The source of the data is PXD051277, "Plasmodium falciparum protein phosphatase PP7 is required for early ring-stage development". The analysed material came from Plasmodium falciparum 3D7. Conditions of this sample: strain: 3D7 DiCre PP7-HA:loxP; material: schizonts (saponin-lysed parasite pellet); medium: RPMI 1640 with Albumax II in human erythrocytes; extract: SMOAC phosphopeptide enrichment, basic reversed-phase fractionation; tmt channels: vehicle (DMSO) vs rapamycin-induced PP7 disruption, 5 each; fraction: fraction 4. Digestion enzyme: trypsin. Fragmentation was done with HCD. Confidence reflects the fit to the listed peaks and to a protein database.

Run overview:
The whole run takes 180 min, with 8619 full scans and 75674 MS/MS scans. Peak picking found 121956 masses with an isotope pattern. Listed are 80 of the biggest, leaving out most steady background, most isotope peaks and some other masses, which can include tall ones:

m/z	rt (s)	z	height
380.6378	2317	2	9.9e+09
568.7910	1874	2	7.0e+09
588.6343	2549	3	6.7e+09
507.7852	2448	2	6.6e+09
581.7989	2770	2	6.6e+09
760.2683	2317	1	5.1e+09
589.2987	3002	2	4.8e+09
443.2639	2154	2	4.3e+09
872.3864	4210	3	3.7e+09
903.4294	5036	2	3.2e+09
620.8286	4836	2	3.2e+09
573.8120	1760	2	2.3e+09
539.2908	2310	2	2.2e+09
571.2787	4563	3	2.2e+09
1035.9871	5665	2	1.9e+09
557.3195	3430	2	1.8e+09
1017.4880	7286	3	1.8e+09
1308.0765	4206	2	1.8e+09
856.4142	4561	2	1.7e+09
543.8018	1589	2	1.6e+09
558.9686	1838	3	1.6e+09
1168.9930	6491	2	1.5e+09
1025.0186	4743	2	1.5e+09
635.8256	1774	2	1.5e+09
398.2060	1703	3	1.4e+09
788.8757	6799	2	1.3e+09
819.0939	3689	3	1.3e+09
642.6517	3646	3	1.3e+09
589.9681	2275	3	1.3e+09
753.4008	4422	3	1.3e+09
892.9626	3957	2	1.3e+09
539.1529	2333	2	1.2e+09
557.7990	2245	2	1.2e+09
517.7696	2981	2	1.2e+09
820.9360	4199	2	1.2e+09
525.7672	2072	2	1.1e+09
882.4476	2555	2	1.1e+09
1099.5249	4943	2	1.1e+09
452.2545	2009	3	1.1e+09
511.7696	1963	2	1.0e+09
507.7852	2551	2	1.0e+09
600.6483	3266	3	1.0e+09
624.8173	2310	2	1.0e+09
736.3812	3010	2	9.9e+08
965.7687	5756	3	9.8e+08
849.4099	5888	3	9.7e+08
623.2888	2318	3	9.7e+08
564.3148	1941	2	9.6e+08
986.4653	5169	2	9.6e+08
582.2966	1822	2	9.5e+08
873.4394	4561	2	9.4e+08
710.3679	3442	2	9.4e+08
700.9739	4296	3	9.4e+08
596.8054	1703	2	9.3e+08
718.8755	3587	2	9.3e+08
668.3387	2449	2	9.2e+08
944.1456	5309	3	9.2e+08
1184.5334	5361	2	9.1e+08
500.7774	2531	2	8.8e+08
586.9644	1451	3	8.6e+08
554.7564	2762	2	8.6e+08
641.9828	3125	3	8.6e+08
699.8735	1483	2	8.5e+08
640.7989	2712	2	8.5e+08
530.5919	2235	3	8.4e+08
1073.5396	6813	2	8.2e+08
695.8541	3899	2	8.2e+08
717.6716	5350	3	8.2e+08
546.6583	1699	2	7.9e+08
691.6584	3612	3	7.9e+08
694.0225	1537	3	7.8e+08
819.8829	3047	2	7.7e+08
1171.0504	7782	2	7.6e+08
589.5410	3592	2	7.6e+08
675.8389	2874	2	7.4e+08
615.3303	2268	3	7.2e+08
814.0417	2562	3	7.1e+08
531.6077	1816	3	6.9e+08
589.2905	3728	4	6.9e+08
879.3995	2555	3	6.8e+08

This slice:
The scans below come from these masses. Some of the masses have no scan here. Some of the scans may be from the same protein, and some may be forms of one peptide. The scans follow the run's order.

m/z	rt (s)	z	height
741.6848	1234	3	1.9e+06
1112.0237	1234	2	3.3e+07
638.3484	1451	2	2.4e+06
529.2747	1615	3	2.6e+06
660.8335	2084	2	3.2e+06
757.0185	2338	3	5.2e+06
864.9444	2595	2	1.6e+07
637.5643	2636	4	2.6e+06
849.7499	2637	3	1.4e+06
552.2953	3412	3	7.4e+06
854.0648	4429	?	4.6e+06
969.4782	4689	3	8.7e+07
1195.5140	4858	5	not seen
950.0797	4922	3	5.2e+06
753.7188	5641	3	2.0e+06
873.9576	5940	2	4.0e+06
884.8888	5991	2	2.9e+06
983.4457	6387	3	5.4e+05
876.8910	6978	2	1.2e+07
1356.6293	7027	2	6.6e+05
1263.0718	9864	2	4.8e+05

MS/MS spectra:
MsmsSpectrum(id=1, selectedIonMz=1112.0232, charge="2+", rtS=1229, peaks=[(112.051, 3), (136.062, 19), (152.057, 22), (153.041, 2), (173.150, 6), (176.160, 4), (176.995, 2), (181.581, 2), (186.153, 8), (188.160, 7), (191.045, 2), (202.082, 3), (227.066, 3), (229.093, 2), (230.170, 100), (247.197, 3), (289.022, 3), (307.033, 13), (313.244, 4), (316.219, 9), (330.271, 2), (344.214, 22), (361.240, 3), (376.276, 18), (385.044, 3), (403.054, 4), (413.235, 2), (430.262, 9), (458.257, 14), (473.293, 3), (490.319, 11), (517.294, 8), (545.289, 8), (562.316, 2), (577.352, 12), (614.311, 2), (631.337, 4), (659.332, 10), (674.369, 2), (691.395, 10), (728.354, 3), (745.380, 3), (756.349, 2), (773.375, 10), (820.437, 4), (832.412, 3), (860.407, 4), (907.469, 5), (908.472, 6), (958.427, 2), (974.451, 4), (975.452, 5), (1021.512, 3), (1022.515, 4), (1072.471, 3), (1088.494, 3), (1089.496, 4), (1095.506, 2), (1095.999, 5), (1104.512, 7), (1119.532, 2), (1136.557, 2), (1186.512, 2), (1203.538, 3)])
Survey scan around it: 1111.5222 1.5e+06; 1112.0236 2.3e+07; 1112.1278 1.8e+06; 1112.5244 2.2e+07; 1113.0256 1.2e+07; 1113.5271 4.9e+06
Sequences that fit:
1. [TMT6plex]-NNSNNSNNNNSENSNK[TMT6plex], probability 99%
Protein: histidine--tRNA ligase (PF3D7_1445100, Q8IL22)
Matched peaks: 230.17 is tag ion, 316.22 is a1, 344.21 is b1, 376.28 is y1, 430.26 is a2, 458.26 is b2, 473.29 is y2-NH3, 490.32 is y2, 517.29 is a3, 545.29 is b3, 577.35 is y3, 631.34 is a4, 659.33 is b4, 674.37 is y4-NH3, 691.40 is y4, 745.38 is a5, 756.35 is b5-NH3, 773.38 is b5, 820.44 is y5, 832.41 is a6, 860.41 is b6, 907.47 is y6, 974.45 is b7, 1021.51 is y7, 1088.49 is b8

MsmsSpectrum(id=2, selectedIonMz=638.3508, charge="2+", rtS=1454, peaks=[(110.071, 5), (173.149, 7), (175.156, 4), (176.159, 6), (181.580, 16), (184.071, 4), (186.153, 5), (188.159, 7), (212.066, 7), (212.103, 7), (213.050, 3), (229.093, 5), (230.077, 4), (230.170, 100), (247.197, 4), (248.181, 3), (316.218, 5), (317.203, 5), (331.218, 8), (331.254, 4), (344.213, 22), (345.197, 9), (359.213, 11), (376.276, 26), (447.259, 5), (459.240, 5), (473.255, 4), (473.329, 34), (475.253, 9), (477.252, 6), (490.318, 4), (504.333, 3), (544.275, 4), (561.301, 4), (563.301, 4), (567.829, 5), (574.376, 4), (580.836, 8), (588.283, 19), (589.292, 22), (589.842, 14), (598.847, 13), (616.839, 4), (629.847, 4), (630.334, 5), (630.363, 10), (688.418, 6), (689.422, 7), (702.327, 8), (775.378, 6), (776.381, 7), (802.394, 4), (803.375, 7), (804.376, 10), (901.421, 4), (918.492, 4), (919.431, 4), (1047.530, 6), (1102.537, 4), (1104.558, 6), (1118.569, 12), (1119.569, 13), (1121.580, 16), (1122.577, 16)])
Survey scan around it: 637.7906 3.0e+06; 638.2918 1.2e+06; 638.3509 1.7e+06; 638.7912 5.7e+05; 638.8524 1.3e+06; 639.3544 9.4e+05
Sequences that fit:
1. [TMT6plex]-ENDNTPK[TMT6plex], probability 85%
Protein: histidine--tRNA ligase (PF3D7_1445100, Q8IL22)
Matched peaks: 230.17 is tag ion, 331.22 is a1, 359.21 is b1, 376.28 is y1, 473.26 is b2, 473.33 is y2, 574.38 is y3, 588.28 is b3, 688.42 is y4, 702.33 is b4, 775.38 is a5, 803.38 is b5

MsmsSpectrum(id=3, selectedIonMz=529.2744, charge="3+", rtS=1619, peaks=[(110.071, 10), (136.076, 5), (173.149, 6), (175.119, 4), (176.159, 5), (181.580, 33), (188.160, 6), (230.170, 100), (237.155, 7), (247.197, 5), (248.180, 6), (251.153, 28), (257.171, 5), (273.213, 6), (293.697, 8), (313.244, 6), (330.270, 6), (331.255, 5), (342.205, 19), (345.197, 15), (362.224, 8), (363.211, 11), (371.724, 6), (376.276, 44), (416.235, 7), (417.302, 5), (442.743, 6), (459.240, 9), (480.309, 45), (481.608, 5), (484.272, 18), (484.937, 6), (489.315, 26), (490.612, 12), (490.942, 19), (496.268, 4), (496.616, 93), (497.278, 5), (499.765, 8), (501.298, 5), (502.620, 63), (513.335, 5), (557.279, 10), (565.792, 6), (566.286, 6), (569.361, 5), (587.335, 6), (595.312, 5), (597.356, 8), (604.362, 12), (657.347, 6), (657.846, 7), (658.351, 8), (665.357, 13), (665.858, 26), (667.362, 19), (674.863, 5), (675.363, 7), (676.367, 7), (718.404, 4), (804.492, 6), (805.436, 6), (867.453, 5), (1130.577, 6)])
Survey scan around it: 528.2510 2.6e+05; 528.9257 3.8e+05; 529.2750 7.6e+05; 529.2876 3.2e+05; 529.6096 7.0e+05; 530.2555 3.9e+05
Sequences that fit:
1. [TMT6plex]-DRLS[Phospho]SNNNK[TMT6plex], probability 90%
Protein: Uncharacterized protein (PF3D7_0416900, C0H4A9)
Matched peaks: 230.17 is tag ion, 251.15 is b2(2+), 342.21 is b4-H3PO4(2+), 345.20 is b1, 376.28 is y1, 442.74 is b6-H3PO4(2+), 484.27 is b2-NH3, 496.62 is precursor-H3PO4(3+), 499.77 is b7-H3PO4(2+), 501.30 is b2, 587.34 is y3-NH3, 597.36 is b3-NH3, 604.36 is y3, 718.40 is y4, 805.44 is y5

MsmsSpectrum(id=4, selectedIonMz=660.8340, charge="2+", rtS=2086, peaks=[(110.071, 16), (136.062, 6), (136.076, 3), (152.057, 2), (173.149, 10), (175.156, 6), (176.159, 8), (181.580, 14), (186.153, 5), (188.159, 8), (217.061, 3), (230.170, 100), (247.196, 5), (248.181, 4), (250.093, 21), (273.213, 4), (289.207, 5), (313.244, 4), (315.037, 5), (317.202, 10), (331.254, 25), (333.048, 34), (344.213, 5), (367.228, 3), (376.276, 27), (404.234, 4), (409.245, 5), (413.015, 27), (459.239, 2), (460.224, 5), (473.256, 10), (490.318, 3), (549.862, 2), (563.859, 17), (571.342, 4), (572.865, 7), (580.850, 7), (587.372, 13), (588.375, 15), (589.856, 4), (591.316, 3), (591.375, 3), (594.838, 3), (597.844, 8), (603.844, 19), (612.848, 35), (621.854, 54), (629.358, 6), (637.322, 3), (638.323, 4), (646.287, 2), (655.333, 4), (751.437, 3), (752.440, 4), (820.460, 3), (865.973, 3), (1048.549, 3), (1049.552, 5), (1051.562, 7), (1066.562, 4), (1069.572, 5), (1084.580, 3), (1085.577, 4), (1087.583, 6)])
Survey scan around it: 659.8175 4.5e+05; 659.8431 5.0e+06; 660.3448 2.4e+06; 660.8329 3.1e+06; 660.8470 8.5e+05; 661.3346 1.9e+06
Sequences that fit:
1. [TMT6plex]-SSS[Phospho]YPNK[TMT6plex], probability 50%
2. [TMT6plex]-SSSY[Phospho]PNK[TMT6plex], probability 35%
Protein: Zinc finger protein, putative (PF3D7_0525000, Q8I3L5)
Matched peaks (best match): 136.08 is immonium Y, 230.17 is tag ion, 289.21 is a1, 317.20 is b1, 376.28 is y1, 404.23 is b2, 473.26 is b3-H3PO4, 490.32 is y2, 587.37 is y3

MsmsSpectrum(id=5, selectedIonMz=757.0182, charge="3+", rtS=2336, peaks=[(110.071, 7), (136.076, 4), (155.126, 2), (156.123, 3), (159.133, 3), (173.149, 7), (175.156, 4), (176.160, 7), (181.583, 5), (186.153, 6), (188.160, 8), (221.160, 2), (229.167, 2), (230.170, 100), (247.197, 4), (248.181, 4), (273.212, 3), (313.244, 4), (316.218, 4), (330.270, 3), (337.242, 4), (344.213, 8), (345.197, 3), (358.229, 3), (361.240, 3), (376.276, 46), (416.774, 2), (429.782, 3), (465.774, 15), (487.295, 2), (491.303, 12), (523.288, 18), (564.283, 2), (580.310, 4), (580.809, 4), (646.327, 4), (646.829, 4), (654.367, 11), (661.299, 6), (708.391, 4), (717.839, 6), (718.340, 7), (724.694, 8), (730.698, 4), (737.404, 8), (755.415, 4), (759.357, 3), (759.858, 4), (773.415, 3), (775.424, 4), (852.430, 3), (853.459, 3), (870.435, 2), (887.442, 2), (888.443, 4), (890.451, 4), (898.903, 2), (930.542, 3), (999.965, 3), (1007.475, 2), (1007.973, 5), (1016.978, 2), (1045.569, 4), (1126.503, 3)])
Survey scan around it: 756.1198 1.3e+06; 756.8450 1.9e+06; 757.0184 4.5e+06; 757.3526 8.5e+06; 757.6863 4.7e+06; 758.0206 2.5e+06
Sequences that fit:
1. [TMT6plex]-NK[TMT6plex]NDDNC[Carbamidomethyl]DT[Phospho]YDK[TMT6plex], probability 99%
Protein: Condensin complex subunit 2 (PF3D7_1304000, C0H598)
Matched peaks: 136.08 is immonium Y, 230.17 is tag ion, 316.22 is a1, 344.21 is b1, 376.28 is y1, 465.77 is b4(2+), 491.30 is y2, 523.29 is b5(2+), 580.31 is b6(2+), 580.81 is b6(2+) 13C, 654.37 is y3, 717.84 is b8(2+), 718.34 is b8(2+) 13C, 737.40 is y4-H3PO4, 759.36 is b9-H3PO4(2+), 759.86 is b9-H3PO4(2+) 13C, 852.43 is y5-H3PO4, 930.54 is b4, 1045.57 is b5, 1126.50 is y7-H3PO4

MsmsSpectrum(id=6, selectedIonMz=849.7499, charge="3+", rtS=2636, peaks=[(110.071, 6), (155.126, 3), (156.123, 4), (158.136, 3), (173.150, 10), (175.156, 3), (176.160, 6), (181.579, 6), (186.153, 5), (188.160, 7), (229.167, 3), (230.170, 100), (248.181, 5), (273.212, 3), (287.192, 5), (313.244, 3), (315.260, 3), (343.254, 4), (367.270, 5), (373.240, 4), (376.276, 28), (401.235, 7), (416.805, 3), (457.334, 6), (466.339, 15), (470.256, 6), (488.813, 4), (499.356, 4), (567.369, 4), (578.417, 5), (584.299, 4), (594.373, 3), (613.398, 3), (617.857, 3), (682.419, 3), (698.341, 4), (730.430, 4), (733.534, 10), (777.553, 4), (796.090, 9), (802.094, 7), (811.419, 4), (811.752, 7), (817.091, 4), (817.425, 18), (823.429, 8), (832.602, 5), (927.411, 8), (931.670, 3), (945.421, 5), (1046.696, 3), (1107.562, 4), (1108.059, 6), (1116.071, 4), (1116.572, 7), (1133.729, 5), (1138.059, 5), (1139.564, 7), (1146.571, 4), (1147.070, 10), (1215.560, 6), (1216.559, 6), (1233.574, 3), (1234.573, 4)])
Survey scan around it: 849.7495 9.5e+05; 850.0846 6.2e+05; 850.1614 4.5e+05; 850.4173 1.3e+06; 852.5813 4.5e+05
Sequences that fit:
1. [TMT6plex]-IRNS[Phospho]C[Carbamidomethyl]EEDEENEK[TMT6plex]K[TMT6plex], probability 99%
Protein: Uncharacterized protein (PF3D7_1229000, Q8I5C8)
Matched peaks: 230.17 is tag ion, 315.26 is a1, 343.25 is b1, 367.27 is y2(2+), 376.28 is y1, 488.81 is y4(2+), 499.36 is b2, 613.40 is b3, 617.86 is y6(2+), 682.42 is b4-H3PO4, 733.53 is y2, 817.09 is precursor-H3PO4(3+), 1215.56 is b8-H3PO4, 1216.56 is b8-H3PO4 13C

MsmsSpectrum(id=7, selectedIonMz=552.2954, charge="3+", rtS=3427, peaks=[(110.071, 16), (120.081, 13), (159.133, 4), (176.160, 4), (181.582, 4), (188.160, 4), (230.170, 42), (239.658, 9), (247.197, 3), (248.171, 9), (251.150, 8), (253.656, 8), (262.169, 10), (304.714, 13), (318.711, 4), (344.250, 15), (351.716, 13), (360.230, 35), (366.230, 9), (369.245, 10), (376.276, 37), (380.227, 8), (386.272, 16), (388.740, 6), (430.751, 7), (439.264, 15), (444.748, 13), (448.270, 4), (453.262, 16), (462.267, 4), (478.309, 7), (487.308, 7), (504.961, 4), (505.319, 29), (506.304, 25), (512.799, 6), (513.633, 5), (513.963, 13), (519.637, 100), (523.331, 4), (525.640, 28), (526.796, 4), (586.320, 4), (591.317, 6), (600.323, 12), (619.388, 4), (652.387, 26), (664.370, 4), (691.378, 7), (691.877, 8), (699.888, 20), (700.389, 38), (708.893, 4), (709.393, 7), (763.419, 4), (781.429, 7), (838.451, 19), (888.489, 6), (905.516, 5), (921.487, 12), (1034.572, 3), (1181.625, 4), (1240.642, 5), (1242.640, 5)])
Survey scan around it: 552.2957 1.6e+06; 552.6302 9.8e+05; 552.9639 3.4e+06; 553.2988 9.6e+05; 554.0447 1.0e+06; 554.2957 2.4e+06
Sequences that fit:
1. [TMT6plex]-RHLT[Phospho]GEFEK[TMT6plex], probability 99%
Protein: GTP-binding nuclear protein Ran (P38545)
Matched peaks: 110.07 is immonium H, 120.08 is immonium F, 230.17 is tag ion, 251.15 is int. HL, 253.66 is b2-NH3(2+), 262.17 is b2(2+), 318.71 is b3(2+), 360.23 is b4-H3PO4(2+), 376.28 is y1, 386.27 is b1, 388.74 is b5-H3PO4(2+), 453.26 is b6-H3PO4(2+), 487.31 is y2-H2O, 505.32 is y2, 506.30 is b2-NH3, 519.64 is precursor-H3PO4(3+), 523.33 is b2, 526.80 is b7-H3PO4(2+), 586.32 is y8-H3PO4(2+), 591.32 is b8-H3PO4(2+), 619.39 is b3-NH3, 652.39 is y3, 763.42 is y4-H2O, 781.43 is y4, 838.45 is y5, 905.52 is b6-H3PO4, 921.49 is y6-H3PO4, 1034.57 is y7-H3PO4, 1181.63 is b8-H3PO4

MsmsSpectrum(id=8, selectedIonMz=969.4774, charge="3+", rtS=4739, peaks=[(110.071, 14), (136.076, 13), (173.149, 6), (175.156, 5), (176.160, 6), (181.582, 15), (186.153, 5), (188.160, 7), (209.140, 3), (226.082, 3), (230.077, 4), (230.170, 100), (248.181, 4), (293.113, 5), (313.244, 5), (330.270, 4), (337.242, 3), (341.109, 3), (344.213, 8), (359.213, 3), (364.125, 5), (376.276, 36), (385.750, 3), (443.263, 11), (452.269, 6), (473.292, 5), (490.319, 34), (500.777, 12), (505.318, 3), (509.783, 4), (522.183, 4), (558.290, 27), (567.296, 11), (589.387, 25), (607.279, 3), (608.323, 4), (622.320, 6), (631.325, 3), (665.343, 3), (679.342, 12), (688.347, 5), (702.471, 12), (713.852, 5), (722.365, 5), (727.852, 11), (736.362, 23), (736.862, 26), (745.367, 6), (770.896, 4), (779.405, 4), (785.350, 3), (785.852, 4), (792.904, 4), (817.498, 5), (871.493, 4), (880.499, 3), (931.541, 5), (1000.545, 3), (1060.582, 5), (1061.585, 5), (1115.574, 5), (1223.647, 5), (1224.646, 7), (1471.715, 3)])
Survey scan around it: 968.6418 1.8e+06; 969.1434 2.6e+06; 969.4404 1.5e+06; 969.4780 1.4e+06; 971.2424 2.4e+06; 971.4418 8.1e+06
Sequences that fit:
1. [TMT6plex]-NK[TMT6plex]SDDDQNNIY[Phospho]ENDIVNK[TMT6plex] picked at isotope +1, probability 90%
Protein: Pinin/SDK/MemA domain-containing protein, putative (PF3D7_1314700, Q8IEG8)
Matched peaks: 136.08 is immonium Y, 230.08 is int. ND, 230.17 is tag ion, 344.21 is b1, 376.28 is y1, 385.75 is b3-H2O(2+), 443.26 is b4-H2O(2+), 452.27 is b4(2+), 473.29 is y2-NH3, 490.32 is y2, 500.78 is b5-H2O(2+), 509.78 is b5(2+), 558.29 is b6-H2O(2+), 567.30 is b6(2+), 589.39 is y3, 622.32 is b7-H2O(2+), 631.33 is b7(2+), 679.34 is b8-H2O(2+), 688.35 is b8(2+), 702.47 is y4, 736.36 is b9-H2O(2+), 736.86 is b9-H2O(2+) 13C, 745.37 is b9(2+), 792.90 is b10-H2O(2+), 817.50 is y5, 931.54 is y6, 1000.55 is b5-H2O, 1060.58 is y7, 1061.59 is y7 13C, 1115.57 is b6-H2O, 1471.72 is b9-H2O

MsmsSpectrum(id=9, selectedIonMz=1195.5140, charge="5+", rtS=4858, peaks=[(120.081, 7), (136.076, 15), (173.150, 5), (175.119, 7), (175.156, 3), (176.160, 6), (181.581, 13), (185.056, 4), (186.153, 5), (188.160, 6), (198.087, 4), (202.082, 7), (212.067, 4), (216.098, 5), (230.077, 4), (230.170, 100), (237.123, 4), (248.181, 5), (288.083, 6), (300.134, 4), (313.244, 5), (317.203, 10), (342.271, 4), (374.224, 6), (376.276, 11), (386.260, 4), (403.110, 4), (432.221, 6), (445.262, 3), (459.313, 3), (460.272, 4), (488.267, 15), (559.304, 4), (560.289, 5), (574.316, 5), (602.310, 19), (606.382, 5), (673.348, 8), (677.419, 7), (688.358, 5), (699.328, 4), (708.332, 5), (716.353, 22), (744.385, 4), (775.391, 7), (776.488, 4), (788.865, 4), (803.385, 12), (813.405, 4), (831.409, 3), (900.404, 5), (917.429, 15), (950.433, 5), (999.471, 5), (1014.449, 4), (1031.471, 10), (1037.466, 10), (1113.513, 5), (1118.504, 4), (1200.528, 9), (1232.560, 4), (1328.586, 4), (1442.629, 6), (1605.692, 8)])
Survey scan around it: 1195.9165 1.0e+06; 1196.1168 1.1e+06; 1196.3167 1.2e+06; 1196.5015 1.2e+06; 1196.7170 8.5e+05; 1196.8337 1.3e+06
Sequences that fit: not identified

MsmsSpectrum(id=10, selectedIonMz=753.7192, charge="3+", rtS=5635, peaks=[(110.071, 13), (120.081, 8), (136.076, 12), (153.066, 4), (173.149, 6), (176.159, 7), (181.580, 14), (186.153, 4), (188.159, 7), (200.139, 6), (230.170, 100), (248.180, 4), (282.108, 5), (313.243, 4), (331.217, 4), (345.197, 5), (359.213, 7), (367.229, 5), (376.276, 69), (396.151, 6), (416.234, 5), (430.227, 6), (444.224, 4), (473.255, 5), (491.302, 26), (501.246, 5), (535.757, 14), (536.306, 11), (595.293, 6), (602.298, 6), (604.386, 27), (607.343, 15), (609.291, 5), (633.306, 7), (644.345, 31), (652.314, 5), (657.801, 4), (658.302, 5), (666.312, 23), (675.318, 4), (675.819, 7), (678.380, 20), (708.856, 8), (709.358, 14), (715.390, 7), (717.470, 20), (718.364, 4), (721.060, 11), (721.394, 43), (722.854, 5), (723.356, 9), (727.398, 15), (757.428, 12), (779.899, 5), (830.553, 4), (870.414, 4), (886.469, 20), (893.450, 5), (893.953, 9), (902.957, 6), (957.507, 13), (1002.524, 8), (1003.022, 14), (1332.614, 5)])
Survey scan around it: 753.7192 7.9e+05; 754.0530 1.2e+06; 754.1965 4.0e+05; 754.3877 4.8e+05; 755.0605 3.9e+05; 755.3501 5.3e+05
Sequences that fit:
1. [TMT6plex]-ENERENS[Phospho]FNIILDK[TMT6plex], probability 99%
Protein: Uncharacterized protein (PF3D7_1229000, Q8I5C8)
Matched peaks: 120.08 is immonium F, 230.17 is tag ion, 331.22 is a1, 359.21 is b1, 376.28 is y1, 444.22 is b5(2+), 473.26 is b2, 491.30 is y2, 501.25 is b6(2+), 535.76 is b7-H3PO4(2+), 602.30 is b3, 604.39 is y3, 609.29 is b8-H3PO4(2+), 666.31 is b9-H3PO4(2+), 717.47 is y4, 721.06 is precursor-H3PO4(3+), 722.85 is b10-H3PO4(2+), 830.55 is y5, 870.41 is b5-NH3, 893.45 is b13-H3PO4(2+), 893.95 is y12(2+)

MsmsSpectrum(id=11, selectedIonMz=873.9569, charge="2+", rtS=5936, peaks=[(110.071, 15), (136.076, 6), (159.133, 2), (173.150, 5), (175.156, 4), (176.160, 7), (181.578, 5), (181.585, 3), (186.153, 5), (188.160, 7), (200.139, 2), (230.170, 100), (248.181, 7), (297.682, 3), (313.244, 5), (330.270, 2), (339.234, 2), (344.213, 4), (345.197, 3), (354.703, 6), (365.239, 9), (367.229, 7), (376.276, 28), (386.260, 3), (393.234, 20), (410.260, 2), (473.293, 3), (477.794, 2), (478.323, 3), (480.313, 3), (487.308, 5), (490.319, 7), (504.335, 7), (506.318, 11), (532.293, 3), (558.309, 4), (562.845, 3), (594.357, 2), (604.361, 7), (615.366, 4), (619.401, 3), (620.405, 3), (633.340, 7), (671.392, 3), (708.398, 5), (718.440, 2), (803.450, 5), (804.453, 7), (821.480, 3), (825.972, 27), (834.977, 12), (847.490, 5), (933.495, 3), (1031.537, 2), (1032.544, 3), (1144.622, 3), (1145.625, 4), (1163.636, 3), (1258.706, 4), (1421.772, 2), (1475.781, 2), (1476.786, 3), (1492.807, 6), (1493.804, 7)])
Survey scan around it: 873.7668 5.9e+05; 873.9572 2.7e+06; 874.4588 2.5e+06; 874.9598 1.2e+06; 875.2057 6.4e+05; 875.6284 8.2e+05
Sequences that fit:
1. [TMT6plex]-YLIS[Phospho]DEINNK[TMT6plex], probability 99%
Protein: Uncharacterized protein (PF3D7_1229000, Q8I5C8)
Matched peaks: 136.08 is immonium Y, 230.17 is tag ion, 365.24 is a1, 376.28 is y1, 393.23 is b1, 473.29 is y2-NH3, 478.32 is a2, 490.32 is y2, 506.32 is b2, 604.36 is y3, 619.40 is b3, 803.45 is b5-H3PO4

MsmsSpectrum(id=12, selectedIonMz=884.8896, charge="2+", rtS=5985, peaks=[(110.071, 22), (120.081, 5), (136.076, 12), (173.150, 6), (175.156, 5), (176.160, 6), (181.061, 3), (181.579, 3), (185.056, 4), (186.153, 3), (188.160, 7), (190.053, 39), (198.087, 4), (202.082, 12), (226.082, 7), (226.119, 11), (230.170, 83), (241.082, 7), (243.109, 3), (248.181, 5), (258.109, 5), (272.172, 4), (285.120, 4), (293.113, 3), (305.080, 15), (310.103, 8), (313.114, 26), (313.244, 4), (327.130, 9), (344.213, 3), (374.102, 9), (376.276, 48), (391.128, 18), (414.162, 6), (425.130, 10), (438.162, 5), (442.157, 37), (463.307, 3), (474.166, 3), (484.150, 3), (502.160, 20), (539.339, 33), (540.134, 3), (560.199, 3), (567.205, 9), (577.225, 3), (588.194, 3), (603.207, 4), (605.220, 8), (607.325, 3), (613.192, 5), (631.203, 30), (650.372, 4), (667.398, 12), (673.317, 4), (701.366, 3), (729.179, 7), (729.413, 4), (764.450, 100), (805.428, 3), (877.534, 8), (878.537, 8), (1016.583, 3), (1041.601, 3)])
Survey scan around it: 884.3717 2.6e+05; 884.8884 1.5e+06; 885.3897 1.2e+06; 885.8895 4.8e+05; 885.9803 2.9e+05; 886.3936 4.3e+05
Sequences that fit:
1. [Acetyl]-M[Oxidation]DS[Phospho]QEYIPQYK[TMT6plex], probability 99%
Protein: GTP-binding nuclear protein Ran (P38545)
Matched peaks: 136.08 is immonium Y, 190.05 is b1, 226.12 is int. PQ, 230.17 is tag ion, 241.08 is b2-CH4SO, 258.11 is int. QE, 293.11 is int. EY, 305.08 is b2, 374.10 is b3-H3PO4, 376.28 is y1, 502.16 is b4-H3PO4, 539.34 is y2, 540.13 is int. DS[Phospho]QE, 631.20 is b5-H3PO4, 650.37 is y3-NH3, 667.40 is y3, 729.18 is b5, 764.45 is y4, 877.53 is y5, 878.54 is y5 13C

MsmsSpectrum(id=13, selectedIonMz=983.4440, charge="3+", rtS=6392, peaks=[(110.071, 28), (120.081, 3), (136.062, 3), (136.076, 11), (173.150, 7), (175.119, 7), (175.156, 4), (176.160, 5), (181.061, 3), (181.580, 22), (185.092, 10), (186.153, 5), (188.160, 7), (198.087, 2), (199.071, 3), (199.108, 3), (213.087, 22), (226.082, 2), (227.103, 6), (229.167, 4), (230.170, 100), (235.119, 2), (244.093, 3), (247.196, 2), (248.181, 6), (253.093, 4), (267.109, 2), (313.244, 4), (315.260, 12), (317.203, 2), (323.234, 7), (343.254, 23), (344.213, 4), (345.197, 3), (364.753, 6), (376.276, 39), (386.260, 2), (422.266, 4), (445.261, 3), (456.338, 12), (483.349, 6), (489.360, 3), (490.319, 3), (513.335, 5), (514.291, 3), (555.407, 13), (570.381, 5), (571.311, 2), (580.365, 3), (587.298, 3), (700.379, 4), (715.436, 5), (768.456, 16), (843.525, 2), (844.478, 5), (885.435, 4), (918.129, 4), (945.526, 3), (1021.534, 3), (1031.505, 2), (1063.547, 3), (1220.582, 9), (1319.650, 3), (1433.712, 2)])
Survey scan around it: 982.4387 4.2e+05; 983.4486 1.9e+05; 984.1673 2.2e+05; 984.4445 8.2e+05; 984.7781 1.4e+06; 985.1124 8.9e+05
Sequences that fit:
1. [TMT6plex]-ILVC[Carbamidomethyl]ETC[Carbamidomethyl]DVY[Phospho]ENSDDT[Phospho]LK[TMT6plex]R, probability 50%
2. [TMT6plex]-ILVC[Carbamidomethyl]ETC[Carbamidomethyl]DVYENS[Phospho]DDT[Phospho]LK[TMT6plex]R, probability 45%
Protein: Uncharacterized protein (PF3D7_1229000, Q8I5C8)
Matched peaks (best match): 136.08 is immonium Y, 175.12 is y1, 230.17 is tag ion, 315.26 is a1, 323.23 is y3(2+), 343.25 is b1, 364.75 is y4-H3PO4(2+), 422.27 is y5-H3PO4(2+), 456.34 is b2, 555.41 is b3, 715.44 is b4, 843.53 is y5-H3PO4, 844.48 is b5, 945.53 is b6, 1220.58 is b8, 1319.65 is b9

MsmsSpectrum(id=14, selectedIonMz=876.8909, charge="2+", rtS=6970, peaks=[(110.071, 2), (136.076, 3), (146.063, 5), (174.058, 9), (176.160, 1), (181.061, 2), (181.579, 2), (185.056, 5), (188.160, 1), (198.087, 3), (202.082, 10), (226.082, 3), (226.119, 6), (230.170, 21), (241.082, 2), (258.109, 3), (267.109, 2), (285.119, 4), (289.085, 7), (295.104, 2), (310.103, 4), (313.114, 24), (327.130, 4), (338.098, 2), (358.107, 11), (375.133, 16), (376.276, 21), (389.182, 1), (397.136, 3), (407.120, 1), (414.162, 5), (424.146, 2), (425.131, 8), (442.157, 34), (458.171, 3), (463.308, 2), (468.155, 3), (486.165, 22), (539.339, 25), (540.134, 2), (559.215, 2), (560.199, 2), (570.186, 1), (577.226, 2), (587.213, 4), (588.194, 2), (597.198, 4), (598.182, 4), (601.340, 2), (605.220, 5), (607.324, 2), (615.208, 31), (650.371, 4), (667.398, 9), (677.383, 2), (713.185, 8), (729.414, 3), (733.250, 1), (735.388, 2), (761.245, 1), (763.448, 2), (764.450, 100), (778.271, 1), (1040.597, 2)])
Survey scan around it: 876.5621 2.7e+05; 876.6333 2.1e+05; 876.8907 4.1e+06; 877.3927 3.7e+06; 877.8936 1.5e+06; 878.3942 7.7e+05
Compared with scan 12, the neutral mass is about 16.00 Da lighter. The peaks in common include scan 12's y1, y2, y3 and y4. Moved by the same mass: that scan's b1 to 174.06, b2 to 289.09, b5 to 713.19.
Sequences that fit:
1. [Acetyl]-MDS[Phospho]QEYIPQYK[TMT6plex], probability 99%
Protein: GTP-binding nuclear protein Ran (P38545)
Matched peaks: 136.08 is immonium Y, 146.06 is a1, 174.06 is b1, 226.12 is int. PQ, 230.17 is tag ion, 258.11 is int. QE, 289.09 is b2, 358.11 is b3-H3PO4, 376.28 is y1, 389.18 is int. PQY, 486.17 is b4-H3PO4, 539.34 is y2, 540.13 is int. DS[Phospho]QE, 615.21 is b5-H3PO4, 650.37 is y3-NH3, 667.40 is y3, 713.19 is b5, 764.45 is y4, 778.27 is b6-H3PO4, 1040.60 is y6

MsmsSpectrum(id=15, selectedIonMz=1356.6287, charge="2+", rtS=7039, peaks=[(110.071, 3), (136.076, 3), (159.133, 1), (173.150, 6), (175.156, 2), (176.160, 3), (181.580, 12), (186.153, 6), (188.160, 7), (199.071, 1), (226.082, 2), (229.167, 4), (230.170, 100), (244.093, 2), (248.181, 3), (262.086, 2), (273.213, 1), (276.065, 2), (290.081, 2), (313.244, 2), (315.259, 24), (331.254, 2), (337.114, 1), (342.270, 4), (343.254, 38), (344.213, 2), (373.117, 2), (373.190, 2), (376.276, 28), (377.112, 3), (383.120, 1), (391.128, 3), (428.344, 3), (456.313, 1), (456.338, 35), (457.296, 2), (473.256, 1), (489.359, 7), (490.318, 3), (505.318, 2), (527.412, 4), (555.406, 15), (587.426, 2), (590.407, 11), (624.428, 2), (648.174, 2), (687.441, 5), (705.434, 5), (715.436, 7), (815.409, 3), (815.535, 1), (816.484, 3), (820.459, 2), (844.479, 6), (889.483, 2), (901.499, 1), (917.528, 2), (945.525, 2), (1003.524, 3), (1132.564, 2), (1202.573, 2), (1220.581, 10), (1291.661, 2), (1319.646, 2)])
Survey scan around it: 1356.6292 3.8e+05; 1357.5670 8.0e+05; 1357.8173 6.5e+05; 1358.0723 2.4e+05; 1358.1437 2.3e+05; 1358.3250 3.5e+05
Sequences that fit:
1. [TMT6plex]-ILVC[Carbamidomethyl]ETC[Carbamidomethyl]DVYENS[Phospho]DDTLK[TMT6plex], probability 95%
Protein: Uncharacterized protein (PF3D7_1229000, Q8I5C8)
Matched peaks: 136.08 is immonium Y, 226.08 is int. EN-H2O, 230.17 is tag ion, 244.09 is int. EN, 262.09 is int. TC[Carbamidomethyl], 276.07 is int. C[Carbamidomethyl]D, 290.08 is int. C[Carbamidomethyl]E, 315.26 is a1, 343.25 is b1, 373.12 is int. C[Carbamidomethyl]ET-H2O, 373.19 is int. LVC[Carbamidomethyl], 376.28 is y1, 377.11 is int. TC[Carbamidomethyl]D, 391.13 is int. C[Carbamidomethyl]ET, 428.34 is a2, 456.34 is b2, 489.36 is y2, 527.41 is a3, 555.41 is b3, 590.41 is y3, 687.44 is a4, 705.43 is y4, 715.44 is b4, 816.48 is a5, 820.46 is y5, 844.48 is b5, 889.48 is y6-H3PO4, 917.53 is a6, 945.53 is b6, 1003.52 is y7-H3PO4, 1132.56 is y8-H3PO4, 1202.57 is b8-H2O, 1220.58 is b8, 1291.66 is a9, 1319.65 is b9

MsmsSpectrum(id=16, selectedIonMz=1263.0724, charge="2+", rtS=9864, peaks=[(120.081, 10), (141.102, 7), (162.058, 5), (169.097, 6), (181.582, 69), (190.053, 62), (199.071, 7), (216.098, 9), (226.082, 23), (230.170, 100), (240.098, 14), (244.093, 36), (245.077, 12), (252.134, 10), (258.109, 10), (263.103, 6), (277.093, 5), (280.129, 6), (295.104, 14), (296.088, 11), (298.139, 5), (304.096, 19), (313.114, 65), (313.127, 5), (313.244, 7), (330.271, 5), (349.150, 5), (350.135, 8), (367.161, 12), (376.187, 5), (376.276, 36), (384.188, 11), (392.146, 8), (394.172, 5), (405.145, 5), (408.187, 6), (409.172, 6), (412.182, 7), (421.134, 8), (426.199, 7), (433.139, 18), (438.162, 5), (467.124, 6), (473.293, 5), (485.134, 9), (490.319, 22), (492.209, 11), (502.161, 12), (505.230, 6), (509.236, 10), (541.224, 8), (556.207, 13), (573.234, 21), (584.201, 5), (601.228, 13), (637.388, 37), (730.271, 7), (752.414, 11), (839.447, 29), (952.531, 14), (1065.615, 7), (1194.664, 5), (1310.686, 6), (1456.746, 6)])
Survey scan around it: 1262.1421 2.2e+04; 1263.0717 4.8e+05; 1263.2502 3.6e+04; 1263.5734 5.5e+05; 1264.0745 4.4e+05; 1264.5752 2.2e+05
Sequences that fit:
1. [Acetyl]-M[Oxidation]NES[Phospho]VEQLFDELISDFNK[TMT6plex], probability 99%
Protein: Mediator of RNA polymerase II transcription subunit 18, putative (PF3D7_1213200, Q8I5S3)
Matched peaks: 120.08 is immonium F, 162.06 is a1, 190.05 is b1, 230.17 is tag ion, 240.10 is b2-CH4SO, 304.10 is b2, 350.14 is int. SDF, 376.19 is int. LFD, 376.28 is y1, 392.15 is int. FDE, 405.15 is a3, 433.14 is b3, 473.29 is y2-NH3, 490.32 is y2, 502.16 is b4-H3PO4, 505.23 is int. LFDE, 601.23 is b5-H3PO4, 637.39 is y3, 730.27 is b6-H3PO4, 752.41 is y4, 839.45 is y5, 952.53 is y6, 1065.62 is y7, 1194.66 is y8, 1456.75 is y10

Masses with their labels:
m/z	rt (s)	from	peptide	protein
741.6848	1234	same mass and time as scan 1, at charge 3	[TMT6plex]-NNSNNSNNNNSENSNK[TMT6plex]	histidine--tRNA ligase (Q8IL22)
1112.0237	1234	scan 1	[TMT6plex]-NNSNNSNNNNSENSNK[TMT6plex]	histidine--tRNA ligase (Q8IL22)
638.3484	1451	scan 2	[TMT6plex]-ENDNTPK[TMT6plex]	histidine--tRNA ligase (Q8IL22)
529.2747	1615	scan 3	[TMT6plex]-DRLS[Phospho]SNNNK[TMT6plex]	Uncharacterized protein (C0H4A9)
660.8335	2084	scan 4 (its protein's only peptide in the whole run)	[TMT6plex]-SSS[Phospho]YPNK[TMT6plex] (site uncertain)	Zinc finger protein, putative (Q8I3L5) (rests on one peptide)
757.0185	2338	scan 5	[TMT6plex]-NK[TMT6plex]NDDNC[Carbamidomethyl]DT[Phospho]YDK[TMT6plex]	Condensin complex subunit 2 (C0H598)
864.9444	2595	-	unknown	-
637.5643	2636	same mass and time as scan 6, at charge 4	[TMT6plex]-IRNS[Phospho]C[Carbamidomethyl]EEDEENEK[TMT6plex]K[TMT6plex]	Uncharacterized protein (Q8I5C8)
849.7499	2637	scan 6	[TMT6plex]-IRNS[Phospho]C[Carbamidomethyl]EEDEENEK[TMT6plex]K[TMT6plex]	Uncharacterized protein (Q8I5C8)
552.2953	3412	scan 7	[TMT6plex]-RHLT[Phospho]GEFEK[TMT6plex]	GTP-binding nuclear protein Ran (P38545)
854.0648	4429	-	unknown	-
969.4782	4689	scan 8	[TMT6plex]-NK[TMT6plex]SDDDQNNIY[Phospho]ENDIVNK[TMT6plex] picked at isotope +1	Pinin/SDK/MemA domain-containing protein, putative (Q8IEG8)
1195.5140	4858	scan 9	unknown	-
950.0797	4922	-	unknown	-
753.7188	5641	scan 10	[TMT6plex]-ENERENS[Phospho]FNIILDK[TMT6plex]	Uncharacterized protein (Q8I5C8)
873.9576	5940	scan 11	[TMT6plex]-YLIS[Phospho]DEINNK[TMT6plex]	Uncharacterized protein (Q8I5C8)
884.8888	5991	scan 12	[Acetyl]-M[Oxidation]DS[Phospho]QEYIPQYK[TMT6plex]	GTP-binding nuclear protein Ran (P38545)
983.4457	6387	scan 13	[TMT6plex]-ILVC[Carbamidomethyl]ETC[Carbamidomethyl]DVY[Phospho]ENSDDT[Phospho]LK[TMT6plex]R (site uncertain)	Uncharacterized protein (Q8I5C8)
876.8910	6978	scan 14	[Acetyl]-MDS[Phospho]QEYIPQYK[TMT6plex]	GTP-binding nuclear protein Ran (P38545)
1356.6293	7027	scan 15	[TMT6plex]-ILVC[Carbamidomethyl]ETC[Carbamidomethyl]DVYENS[Phospho]DDTLK[TMT6plex]	Uncharacterized protein (Q8I5C8)
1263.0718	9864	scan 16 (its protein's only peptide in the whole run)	[Acetyl]-M[Oxidation]NES[Phospho]VEQLFDELISDFNK[TMT6plex]	Mediator of RNA polymerase II transcription subunit 18, putative (Q8I5S3) (rests on one peptide)

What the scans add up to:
- Scans 1 and 2: 2 peptides of histidine--tRNA ligase (PF3D7_1445100, Q8IL22). These scans cover residues 457-463 and 993-1008 of its 1132 residues.
- Scans 6, 10, 11, 13 and 15: 5 peptides of Uncharacterized protein (PF3D7_1229000, Q8I5C8). These scans cover residues 153-162, 661-674, 1055-1073 and 1193-1206 of its 1834 residues.
- Scans 7, 12 and 14: 2 peptides of GTP-binding nuclear protein Ran (P38545). These scans cover residues 1-11 and 28-36 of its 214 residues.